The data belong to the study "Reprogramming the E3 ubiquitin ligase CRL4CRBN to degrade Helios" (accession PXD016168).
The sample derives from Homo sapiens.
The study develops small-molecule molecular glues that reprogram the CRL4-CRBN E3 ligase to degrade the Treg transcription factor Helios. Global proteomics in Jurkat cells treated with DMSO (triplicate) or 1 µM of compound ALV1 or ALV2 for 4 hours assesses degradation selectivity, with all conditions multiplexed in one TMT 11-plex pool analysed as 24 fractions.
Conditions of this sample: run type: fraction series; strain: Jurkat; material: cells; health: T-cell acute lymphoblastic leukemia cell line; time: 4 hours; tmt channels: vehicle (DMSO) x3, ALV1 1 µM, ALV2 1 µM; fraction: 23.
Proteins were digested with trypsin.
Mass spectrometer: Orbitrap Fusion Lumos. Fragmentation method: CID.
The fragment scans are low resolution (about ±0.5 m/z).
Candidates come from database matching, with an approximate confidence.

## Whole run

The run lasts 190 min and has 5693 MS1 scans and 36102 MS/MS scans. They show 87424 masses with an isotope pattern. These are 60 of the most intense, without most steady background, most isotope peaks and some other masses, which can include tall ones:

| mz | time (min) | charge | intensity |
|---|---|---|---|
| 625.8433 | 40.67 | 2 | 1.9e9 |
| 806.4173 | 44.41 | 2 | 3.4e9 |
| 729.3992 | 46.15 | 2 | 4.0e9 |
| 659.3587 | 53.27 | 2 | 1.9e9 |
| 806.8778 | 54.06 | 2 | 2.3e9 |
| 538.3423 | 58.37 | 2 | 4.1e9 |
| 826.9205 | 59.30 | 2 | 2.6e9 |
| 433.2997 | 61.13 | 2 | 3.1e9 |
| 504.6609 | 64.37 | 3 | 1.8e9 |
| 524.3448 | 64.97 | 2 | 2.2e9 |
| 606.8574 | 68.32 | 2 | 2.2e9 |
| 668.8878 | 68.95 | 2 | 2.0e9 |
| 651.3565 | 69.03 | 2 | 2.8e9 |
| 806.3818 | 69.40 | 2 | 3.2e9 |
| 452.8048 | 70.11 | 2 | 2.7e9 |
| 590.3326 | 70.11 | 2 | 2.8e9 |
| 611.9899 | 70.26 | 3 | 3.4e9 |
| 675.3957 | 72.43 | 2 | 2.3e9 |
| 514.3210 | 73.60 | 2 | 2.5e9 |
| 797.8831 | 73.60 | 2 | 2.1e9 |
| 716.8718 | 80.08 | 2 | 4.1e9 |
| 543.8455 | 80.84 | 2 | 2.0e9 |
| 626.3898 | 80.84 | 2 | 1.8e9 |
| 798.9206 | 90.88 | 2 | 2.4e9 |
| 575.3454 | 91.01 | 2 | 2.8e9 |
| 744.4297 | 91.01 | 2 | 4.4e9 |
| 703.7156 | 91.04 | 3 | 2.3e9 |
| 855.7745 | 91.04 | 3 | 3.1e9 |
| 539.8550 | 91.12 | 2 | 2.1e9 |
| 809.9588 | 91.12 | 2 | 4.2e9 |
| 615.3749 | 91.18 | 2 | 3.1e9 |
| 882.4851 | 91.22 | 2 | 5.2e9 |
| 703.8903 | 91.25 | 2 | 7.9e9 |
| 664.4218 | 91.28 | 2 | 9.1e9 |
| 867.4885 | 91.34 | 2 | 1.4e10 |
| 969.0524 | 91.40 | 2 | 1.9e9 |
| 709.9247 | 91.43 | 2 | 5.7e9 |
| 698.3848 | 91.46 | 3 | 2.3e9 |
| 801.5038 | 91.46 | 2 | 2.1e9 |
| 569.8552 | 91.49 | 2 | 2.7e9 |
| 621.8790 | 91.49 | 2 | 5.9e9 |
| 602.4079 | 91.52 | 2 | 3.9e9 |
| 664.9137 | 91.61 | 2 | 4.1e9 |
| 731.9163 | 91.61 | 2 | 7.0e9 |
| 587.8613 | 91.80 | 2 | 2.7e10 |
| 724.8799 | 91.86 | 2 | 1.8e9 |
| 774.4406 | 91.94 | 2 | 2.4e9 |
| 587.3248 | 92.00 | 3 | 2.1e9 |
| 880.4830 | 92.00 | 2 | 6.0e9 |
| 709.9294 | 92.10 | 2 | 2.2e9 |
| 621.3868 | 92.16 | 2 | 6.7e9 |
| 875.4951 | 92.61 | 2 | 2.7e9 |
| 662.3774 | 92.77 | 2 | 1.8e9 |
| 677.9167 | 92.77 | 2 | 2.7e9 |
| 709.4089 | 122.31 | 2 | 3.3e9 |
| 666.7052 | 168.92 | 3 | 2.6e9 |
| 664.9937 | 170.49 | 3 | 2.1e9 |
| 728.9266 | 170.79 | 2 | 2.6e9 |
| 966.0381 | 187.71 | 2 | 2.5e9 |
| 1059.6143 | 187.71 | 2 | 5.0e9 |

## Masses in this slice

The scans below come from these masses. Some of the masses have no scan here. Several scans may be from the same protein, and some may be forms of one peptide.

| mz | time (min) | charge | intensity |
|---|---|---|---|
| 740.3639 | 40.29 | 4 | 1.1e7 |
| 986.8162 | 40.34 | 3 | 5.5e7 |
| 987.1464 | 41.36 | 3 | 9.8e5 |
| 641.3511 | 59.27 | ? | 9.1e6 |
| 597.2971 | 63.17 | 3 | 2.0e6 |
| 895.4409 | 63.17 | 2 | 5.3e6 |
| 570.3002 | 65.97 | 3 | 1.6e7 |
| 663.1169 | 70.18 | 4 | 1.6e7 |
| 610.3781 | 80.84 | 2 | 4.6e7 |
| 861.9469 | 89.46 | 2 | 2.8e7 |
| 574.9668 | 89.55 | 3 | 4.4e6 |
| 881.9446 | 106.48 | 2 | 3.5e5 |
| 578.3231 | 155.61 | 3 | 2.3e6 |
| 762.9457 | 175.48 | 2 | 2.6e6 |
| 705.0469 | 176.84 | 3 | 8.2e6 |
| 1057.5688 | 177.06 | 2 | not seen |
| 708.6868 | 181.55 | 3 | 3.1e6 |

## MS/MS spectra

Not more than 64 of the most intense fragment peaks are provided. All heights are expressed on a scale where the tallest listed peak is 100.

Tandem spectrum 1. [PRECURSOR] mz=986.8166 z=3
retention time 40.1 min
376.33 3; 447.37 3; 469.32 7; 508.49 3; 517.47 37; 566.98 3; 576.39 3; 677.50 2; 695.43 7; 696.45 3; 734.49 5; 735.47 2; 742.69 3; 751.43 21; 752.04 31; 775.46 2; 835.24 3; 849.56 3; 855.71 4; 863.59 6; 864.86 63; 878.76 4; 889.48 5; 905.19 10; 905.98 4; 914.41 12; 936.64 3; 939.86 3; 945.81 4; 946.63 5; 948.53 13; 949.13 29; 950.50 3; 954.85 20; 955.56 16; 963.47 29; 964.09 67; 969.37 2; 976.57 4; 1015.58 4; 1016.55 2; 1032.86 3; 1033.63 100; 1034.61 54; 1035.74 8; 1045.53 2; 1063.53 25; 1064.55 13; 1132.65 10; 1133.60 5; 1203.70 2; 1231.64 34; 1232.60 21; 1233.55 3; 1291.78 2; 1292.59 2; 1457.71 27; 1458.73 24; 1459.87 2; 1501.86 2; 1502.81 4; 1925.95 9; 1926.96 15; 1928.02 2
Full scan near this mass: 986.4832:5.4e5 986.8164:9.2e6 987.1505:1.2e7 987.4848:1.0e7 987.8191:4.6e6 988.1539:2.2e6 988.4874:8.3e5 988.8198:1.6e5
First choice: (+229.16)-QENSSNSSPAPEPNSAVPSDGTEAK(+229.16) [very high, 99%]
Annotation: y1 376.33, y2 447.37, b2-H2O 469.32, y8++ 517.47, y9++ 566.98, y3 576.39, y4 677.50, y5 734.49, y5 M+1 735.47, y13++ 751.43, b5 775.46, y6 849.56, y15++ 864.86, b6 889.48, b16-H2O++ 905.19, b16++ 914.41, y7 936.64, y17++ or a7 948.53, b17-H2O++ or b17-NH3++ 954.85, b17++ 963.47, b7 976.57, y8-H2O 1015.58, y8 1033.63, y8 M+1 1034.61, b8-H2O 1045.53, b8 1063.53, b8 M+1 1064.55, y9 1132.65, y9 M+1 1133.60, y10 1203.70, b10 1231.64, b10 M+1 1232.60, b12 1457.71, b12 M+1 1458.73, y13 1501.86, b17 1925.95

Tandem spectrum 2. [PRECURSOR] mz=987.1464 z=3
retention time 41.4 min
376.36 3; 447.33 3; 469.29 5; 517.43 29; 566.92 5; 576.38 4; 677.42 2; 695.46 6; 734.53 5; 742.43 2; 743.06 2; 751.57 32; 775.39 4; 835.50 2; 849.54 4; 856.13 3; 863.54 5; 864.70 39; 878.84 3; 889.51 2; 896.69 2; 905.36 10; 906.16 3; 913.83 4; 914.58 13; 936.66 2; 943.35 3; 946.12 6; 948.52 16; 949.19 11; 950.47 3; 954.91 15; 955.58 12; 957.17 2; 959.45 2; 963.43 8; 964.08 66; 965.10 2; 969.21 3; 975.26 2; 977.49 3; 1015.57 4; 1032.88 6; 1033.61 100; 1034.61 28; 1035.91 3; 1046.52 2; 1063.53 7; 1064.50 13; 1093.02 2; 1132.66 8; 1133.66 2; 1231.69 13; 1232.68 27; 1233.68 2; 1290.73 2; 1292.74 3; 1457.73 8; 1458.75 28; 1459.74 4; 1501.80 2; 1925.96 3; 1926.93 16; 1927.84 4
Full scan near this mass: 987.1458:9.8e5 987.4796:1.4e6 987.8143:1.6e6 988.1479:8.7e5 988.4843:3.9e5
First choice: (+229.16)-QENSSN(+0.98)SSPAPEPNSAVPSDGTEAK(+229.16) [low, 50%]; else (+229.16)-QENSSNSSPAPEPN(+0.98)SAVPSDGTEAK(+229.16) [very low, 15%]; else (+229.16)-Q(+0.98)ENSSNSSPAPEPNSAVPSDGTEAK(+229.16) [very low, 10%]; else none of these [very low, 25%]
The fragments leave the site open.
Annotation for the first candidate: y1 376.36, y2 447.33, y8++ 517.43, y9++ 566.92, y3 576.38, y4 677.42, y5 734.53, y13-H2O++ 742.43, y13++ 751.57, b5 775.39, b14++ 835.50, y6 849.54, y15++ 864.70, b16-H2O++ 905.36, b16++ 914.58, y7 936.66, y17++ 948.52, b17-H2O++ 954.91, b7-H2O 959.45, b17++ 964.08, b7 977.49, y8-H2O 1015.57, y8 1033.61, y8 M+1 1034.61, b8-H2O 1046.52, b8 1064.50, y9 1132.66, y9 M+1 1133.66, b10 1232.68, b10 M+1 1233.68, y11 1290.73, b12 1458.75, b12 M+1 1459.74, y13 1501.80, b17 1926.93, b17 M+1 1927.84

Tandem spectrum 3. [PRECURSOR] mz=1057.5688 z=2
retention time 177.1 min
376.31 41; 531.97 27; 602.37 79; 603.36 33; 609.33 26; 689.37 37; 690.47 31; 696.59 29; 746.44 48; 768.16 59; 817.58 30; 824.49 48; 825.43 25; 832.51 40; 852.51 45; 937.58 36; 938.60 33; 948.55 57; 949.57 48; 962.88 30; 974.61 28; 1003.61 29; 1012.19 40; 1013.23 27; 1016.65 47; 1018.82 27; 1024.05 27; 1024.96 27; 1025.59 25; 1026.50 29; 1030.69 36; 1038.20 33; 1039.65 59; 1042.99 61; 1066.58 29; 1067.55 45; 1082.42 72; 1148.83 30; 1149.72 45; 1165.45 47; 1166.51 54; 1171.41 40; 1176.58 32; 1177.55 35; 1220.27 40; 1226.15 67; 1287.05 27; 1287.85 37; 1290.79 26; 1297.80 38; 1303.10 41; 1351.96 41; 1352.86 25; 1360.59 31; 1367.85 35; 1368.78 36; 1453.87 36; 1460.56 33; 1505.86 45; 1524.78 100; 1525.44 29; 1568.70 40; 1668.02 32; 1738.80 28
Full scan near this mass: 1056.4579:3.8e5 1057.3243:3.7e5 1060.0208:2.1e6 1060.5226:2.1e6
First choice: (+229.16)-SYESQ(+0.98)IEVMAAEVAK(+229.16) [moderate, 70%]; else (+229.16)-SYESQIEVMAAEVAK(+229.16) selected as M+1 [very low, 20%]
A deamidated peptide is hard to tell from a heavier isotope of the unmodified one.
Annotation for the first candidate: y1 376.31, b3 609.33, y5 746.44, y6 817.58, b5 825.43, y7 948.55, b7 1067.55, b8 1166.51, y9 1176.58, b10 1368.78, y12 1505.86, b12 1568.70, b14 1738.80

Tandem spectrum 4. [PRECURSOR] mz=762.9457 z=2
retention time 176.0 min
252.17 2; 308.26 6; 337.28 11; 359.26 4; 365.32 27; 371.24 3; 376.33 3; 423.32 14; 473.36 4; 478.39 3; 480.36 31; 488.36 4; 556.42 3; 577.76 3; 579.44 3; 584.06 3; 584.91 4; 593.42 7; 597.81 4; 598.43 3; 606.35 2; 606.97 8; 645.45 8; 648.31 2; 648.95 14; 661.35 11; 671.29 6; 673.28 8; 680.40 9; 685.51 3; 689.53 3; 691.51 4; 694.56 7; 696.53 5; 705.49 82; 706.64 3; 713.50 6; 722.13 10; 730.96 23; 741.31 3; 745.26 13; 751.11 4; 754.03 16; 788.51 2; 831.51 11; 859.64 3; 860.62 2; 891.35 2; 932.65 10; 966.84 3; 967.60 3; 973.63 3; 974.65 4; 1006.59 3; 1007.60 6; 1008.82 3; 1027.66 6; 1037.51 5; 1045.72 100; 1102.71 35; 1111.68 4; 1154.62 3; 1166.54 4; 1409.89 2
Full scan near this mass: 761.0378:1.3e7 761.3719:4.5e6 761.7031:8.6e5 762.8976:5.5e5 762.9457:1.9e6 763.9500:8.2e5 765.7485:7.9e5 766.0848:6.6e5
First choice: (+229.16)-VTNSSITIGPPLP [high, 90%]
Annotation: y3-H2O 308.26, y4 423.32, y5 480.36, y6 593.42, y7 694.56, p-H2O++ 754.03, b6 831.51, b7 932.65, b8-H2O 1027.66, b8 1045.72, b9 1102.71, b12 1409.89

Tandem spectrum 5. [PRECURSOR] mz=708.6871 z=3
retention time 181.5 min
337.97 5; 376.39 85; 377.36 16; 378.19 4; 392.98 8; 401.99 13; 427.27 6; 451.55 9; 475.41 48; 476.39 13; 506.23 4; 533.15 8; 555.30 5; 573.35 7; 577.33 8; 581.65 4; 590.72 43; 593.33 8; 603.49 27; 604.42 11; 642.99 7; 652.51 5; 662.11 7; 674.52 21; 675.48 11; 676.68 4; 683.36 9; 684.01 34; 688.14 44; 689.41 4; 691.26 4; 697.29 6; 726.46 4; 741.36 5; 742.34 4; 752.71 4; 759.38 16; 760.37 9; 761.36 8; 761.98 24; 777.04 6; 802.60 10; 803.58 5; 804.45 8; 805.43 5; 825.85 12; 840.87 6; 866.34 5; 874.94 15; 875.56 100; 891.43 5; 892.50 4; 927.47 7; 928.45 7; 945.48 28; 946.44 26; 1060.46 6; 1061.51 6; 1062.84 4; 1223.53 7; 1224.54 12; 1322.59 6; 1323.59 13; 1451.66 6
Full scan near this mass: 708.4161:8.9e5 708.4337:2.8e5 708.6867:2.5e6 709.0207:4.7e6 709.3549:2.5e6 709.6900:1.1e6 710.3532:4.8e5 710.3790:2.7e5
First choice: EDSLQDAWDYVQAQVK(+229.16) [very high, 99%]
Annotation: y4++ 337.97, y1 376.39, y1 M+1 377.36, y5++ 401.99, b4-H2O 427.27, y6++ 451.55, y2 475.41, y2 M+1 476.39, b5-H2O 555.30, b5 573.35, y8++ 590.72, y3 603.49, y3 M+1 604.42, y4 674.52, y4 M+1 675.48, y9++ 683.36, b7-H2O 741.36, b7 759.38, b7 M+1 760.37, y5 802.60, y5 M+1 803.58, b14++ 825.85, b15++ 874.94, b8-H2O 927.47, b8-NH3 928.45, b8 945.48, b9 1060.46, b10 1223.53, b11 1322.59

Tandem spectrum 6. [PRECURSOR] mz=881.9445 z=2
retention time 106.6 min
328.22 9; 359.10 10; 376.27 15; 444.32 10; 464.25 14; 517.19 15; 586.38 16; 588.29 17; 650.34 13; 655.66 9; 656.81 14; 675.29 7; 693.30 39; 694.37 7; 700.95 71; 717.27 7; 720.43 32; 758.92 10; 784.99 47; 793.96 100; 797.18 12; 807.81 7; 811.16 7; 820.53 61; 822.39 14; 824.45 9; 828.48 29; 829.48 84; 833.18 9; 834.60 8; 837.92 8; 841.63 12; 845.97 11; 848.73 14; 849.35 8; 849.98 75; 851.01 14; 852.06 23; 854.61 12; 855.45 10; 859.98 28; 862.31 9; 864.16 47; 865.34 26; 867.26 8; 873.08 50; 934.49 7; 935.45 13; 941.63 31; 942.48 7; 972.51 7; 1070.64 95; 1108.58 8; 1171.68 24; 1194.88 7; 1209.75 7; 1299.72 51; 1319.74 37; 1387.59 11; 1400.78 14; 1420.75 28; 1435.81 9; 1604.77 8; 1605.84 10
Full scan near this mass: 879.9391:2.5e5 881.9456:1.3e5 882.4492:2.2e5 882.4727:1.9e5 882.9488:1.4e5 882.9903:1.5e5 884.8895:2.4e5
First choice: (+229.16)-AWVNQLETQTGEAS [very high, 99%]
Annotation: y5 464.25, b3 586.38, y7-H2O 675.29, y7 693.30, y7 M+1 694.37, y8 822.39, b5 828.48, p-H2O++ 873.08, y9 935.45, b6 941.63, b6 M+1 942.48, b7 1070.64, b8 1171.68, b9 1299.72, b10 1400.78

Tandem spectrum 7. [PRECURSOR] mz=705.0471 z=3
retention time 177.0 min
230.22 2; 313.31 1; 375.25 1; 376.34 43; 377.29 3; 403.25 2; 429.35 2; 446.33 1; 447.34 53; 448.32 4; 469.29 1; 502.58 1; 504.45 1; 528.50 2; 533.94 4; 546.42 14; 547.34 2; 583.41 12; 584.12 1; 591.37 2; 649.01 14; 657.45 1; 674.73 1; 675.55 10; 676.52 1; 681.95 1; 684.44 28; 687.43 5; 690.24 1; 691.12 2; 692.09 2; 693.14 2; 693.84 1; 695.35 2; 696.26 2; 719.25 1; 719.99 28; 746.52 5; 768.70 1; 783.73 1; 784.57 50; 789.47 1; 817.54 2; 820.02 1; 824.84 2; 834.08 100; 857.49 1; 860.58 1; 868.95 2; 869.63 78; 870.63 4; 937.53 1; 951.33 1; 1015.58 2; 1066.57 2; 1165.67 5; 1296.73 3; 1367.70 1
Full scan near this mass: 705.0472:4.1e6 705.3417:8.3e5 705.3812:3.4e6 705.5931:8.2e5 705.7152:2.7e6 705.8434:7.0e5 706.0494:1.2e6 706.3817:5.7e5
First choice: (+229.16)-SYESQIEVMAAEVAK(+229.16) [very high, 99%]
Annotation: y1 376.34, y1 M+1 377.29, y2-H2O 429.35, y2 447.34, y2 M+1 448.32, b7++ 533.94, y3 546.42, y3 M+1 547.34, b8++ 583.41, b3-H2O 591.37, b9++ 649.01, y4 675.55, y4 M+1 676.52, b10++ 684.44, b11++ 719.99, y5 746.52, b12++ 784.57, b13-H2O++ 824.84, b13++ 834.08, b14++ 869.63, b7 1066.57, b8 1165.67, b9 1296.73, b10 1367.70

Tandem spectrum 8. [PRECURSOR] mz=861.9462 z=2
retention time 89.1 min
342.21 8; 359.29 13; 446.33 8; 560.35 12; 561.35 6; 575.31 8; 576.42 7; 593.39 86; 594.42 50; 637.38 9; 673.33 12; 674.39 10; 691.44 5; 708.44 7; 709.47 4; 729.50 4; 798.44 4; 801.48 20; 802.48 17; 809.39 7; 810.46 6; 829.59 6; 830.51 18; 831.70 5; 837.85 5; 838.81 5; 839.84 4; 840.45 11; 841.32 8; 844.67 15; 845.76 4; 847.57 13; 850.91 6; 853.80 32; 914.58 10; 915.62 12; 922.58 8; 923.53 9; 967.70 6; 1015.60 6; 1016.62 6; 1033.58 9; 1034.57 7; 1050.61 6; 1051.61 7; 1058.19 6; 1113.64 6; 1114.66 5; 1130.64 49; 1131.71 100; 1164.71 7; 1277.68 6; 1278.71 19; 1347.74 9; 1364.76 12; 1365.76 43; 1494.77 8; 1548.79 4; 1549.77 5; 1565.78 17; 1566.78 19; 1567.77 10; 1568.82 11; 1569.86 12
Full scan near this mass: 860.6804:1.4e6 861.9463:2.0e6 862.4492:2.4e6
First choice: (+229.16)-ESNLQLTDFSPSR [very high, 99%]
Annotation: y3-NH3 342.21, y3 or b1 359.29, b3 560.35, y5-H2O 575.31, y5 593.39, b4 673.33, y6-NH3 691.44, y6 708.44, b5 801.48, y7 809.39, b6 914.58, y8 922.58, b7 1015.60, y9-NH3 1033.58, y9-NH3 M+1 1034.57, y9 1050.61, b8-NH3 1113.64, b8-NH3 M+1 1114.66, b8 1130.64, b10-NH3 or y12-NH3 1347.74, y12 or b10 1364.76, b12 1548.79

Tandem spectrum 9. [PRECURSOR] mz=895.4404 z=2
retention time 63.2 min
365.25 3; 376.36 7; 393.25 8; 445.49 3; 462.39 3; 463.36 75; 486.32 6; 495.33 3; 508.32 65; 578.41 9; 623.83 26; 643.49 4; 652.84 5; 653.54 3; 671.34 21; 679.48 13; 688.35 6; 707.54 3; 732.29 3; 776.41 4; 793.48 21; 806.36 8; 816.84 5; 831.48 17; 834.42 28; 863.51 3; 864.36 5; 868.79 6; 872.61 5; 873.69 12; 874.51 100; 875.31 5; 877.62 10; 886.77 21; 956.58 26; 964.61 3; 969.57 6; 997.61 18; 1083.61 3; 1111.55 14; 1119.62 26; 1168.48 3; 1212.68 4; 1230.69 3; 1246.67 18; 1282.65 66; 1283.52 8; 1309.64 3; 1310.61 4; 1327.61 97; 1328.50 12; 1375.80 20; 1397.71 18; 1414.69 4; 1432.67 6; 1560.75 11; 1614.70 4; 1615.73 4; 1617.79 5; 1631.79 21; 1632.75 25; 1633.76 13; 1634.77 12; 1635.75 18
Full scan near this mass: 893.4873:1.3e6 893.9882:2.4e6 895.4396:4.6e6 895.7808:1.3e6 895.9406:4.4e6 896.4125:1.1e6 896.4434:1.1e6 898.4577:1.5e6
First choice: (+229.16)-YDYYYNTDSK(+229.16) [very high, 99%]
Annotation: a1 365.25, y1 376.36, b1 393.25, y2-H2O 445.49, y2 463.36, b2 508.32, y3 578.41, a3 643.49, b3 671.34, y4 679.48, y5-NH3 776.41, y5 793.48, a4 806.36, b4 834.42, p-H2O++ 886.77, y6 956.58, a5 969.57, b5 997.61, a6 1083.61, b6 1111.55, y7 1119.62, b7 1212.68, y8 1282.65, y8 M+1 1283.52, b8-H2O 1309.64, b8-NH3 1310.61, b8 1327.61, b8 M+1 1328.50, y9 1397.71, b9 1414.69

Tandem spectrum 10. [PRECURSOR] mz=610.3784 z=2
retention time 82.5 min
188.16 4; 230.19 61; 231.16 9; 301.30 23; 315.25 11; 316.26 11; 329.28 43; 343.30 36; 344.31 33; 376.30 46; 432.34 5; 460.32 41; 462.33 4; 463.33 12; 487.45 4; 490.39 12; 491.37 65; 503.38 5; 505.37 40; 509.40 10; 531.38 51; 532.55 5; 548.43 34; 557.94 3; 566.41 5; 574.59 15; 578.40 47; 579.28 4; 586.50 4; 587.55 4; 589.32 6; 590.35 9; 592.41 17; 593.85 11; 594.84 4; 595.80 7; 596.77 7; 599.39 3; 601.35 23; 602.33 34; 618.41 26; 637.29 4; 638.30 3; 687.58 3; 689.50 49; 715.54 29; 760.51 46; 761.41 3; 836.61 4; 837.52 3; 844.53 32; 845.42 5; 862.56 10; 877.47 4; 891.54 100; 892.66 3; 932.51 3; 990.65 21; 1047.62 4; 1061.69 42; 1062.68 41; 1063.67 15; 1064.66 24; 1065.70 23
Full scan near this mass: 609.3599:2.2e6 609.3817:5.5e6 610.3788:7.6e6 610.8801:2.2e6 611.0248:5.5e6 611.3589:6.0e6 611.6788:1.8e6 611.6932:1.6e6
First choice: (+229.16)-VMAAIEK(+229.16) [very high, 99%]
Annotation: a1 301.30, b1 329.28, y1 376.30, a2 432.34, b2 460.32, a3 503.38, y2 505.37, b3 531.38, b3 M+1 532.55, b4 602.33, y3 618.41, a5 687.58, y4 689.50, b5 715.54, y5 760.51, y5 M+1 761.41, b6 844.53, b6 M+1 845.42, y6 891.54, y6 M+1 892.66

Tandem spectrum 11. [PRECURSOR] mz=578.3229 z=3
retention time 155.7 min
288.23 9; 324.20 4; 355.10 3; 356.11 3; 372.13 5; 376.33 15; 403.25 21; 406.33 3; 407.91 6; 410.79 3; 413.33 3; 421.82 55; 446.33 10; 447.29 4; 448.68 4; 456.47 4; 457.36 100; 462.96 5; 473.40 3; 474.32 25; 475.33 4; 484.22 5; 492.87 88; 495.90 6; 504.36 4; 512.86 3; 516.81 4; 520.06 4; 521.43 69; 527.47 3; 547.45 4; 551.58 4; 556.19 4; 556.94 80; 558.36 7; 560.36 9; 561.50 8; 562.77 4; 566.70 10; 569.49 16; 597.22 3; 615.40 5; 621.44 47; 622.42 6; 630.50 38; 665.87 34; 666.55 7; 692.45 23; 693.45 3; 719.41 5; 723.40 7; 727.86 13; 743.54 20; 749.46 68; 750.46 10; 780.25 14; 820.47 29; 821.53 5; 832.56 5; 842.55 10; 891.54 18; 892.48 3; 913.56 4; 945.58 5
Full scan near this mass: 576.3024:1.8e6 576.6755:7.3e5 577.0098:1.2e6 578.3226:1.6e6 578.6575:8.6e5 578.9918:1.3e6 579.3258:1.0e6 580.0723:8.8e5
First choice: (+229.16)-NTIGQVAAGAFADLR [very high, 99%]
Annotation: y2 288.23, y3 403.25, y8++ 410.79, b6++ 421.82, y9++ 446.33, b7++ 457.36, y4 474.32, y4 M+1 475.33, b8++ 492.87, y10++ 495.90, b9++ 521.43, b10++ 556.94, b3 558.36, b4 615.40, y5 621.44, y5 M+1 622.42, b11++ 630.50, b12++ 665.87, y6 692.45, y6 M+1 693.45, b13++ 723.40, b5 743.54, y7 749.46, y7 M+1 750.46, b14++ 780.25, y8 820.47, y8 M+1 821.53, b6 842.55, y9 891.54, y9 M+1 892.48, b7 913.56

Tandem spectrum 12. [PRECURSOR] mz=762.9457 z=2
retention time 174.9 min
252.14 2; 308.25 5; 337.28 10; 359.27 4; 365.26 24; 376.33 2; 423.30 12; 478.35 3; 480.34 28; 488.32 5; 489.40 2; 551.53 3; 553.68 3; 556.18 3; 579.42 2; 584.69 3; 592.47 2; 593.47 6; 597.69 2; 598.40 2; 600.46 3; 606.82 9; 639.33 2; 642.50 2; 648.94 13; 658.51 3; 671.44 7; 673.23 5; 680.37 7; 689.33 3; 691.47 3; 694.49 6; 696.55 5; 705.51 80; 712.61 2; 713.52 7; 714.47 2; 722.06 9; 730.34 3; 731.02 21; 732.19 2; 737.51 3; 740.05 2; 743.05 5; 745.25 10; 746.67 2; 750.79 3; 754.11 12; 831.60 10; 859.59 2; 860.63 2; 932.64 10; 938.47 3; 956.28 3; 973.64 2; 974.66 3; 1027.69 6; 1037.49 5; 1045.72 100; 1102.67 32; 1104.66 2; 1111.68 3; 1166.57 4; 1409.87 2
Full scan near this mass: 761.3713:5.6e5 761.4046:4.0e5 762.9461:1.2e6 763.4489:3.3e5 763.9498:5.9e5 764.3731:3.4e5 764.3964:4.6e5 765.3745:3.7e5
Same precursor as scan 4. Shared peaks include scan 4's b7, b8, b9, b12, y4, y5, y6 and y7.
First choice: (+229.16)-VTNSSITIGPPLP [high, 90%]
Annotation: y3-H2O 308.25, y4 423.30, y5 480.34, y6 593.47, y7 694.49, p-H2O++ 754.11, b6 831.60, b7 932.64, b8-H2O 1027.69, b8 1045.72, b9 1102.67, b12 1409.87

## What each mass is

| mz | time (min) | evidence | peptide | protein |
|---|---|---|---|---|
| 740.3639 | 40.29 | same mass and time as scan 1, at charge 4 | (+229.16)-QENSSNSSPAPEPNSAVPSDGTEAK(+229.16) | BCL7A |
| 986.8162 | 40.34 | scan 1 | (+229.16)-QENSSNSSPAPEPNSAVPSDGTEAK(+229.16) | BCL7A |
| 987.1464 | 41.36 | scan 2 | (+229.16)-QENSSN(+0.98)SSPAPEPNSAVPSDGTEAK(+229.16) (only a guess) | BCL7A, if the peptide is right |
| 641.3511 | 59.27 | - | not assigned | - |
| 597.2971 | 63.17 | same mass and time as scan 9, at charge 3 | (+229.16)-YDYYYNTDSK(+229.16) | IQGAP2 |
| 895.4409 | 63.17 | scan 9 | (+229.16)-YDYYYNTDSK(+229.16) | IQGAP2 |
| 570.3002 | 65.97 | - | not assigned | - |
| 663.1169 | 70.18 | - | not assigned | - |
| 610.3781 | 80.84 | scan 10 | (+229.16)-VMAAIEK(+229.16) | BCL7A (or a close relative) |
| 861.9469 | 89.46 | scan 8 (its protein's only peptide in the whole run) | (+229.16)-ESNLQLTDFSPSR | ACTMAP (rests on one peptide) |
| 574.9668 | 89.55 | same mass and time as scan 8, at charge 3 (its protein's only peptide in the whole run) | (+229.16)-ESNLQLTDFSPSR | ACTMAP (rests on one peptide) |
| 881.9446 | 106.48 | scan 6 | (+229.16)-AWVNQLETQTGEAS | IQGAP2 |
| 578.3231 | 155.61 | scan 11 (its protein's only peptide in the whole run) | (+229.16)-NTIGQVAAGAFADLR | LRFN1 (rests on one peptide) |
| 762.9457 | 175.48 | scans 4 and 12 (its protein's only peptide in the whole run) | (+229.16)-VTNSSITIGPPLP | FBXO44 (rests on one peptide) |
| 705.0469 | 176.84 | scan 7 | (+229.16)-SYESQIEVMAAEVAK(+229.16) | SMC2 |
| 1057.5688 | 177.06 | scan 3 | (+229.16)-SYESQ(+0.98)IEVMAAEVAK(+229.16) (uncertain) | SMC2 |
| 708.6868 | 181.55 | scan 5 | EDSLQDAWDYVQAQVK(+229.16) | CD82 |

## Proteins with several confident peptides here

- Scans 1 and 10: 2 peptides of B-cell CLL/lymphoma 7 protein family member A (BCL7A, Q4VC05). These scans cover residues 21-27 and 107-131 of its 210 residues. 1 of the peptides could also come from a close relative. Scan 2 may belong here too.
- Scans 6 and 9: 2 peptides of Ras GTPase-activating-like protein IQGAP2 (IQGAP2, Q13576). These scans cover residues 609-618 and 1010-1023 of its 1575 residues.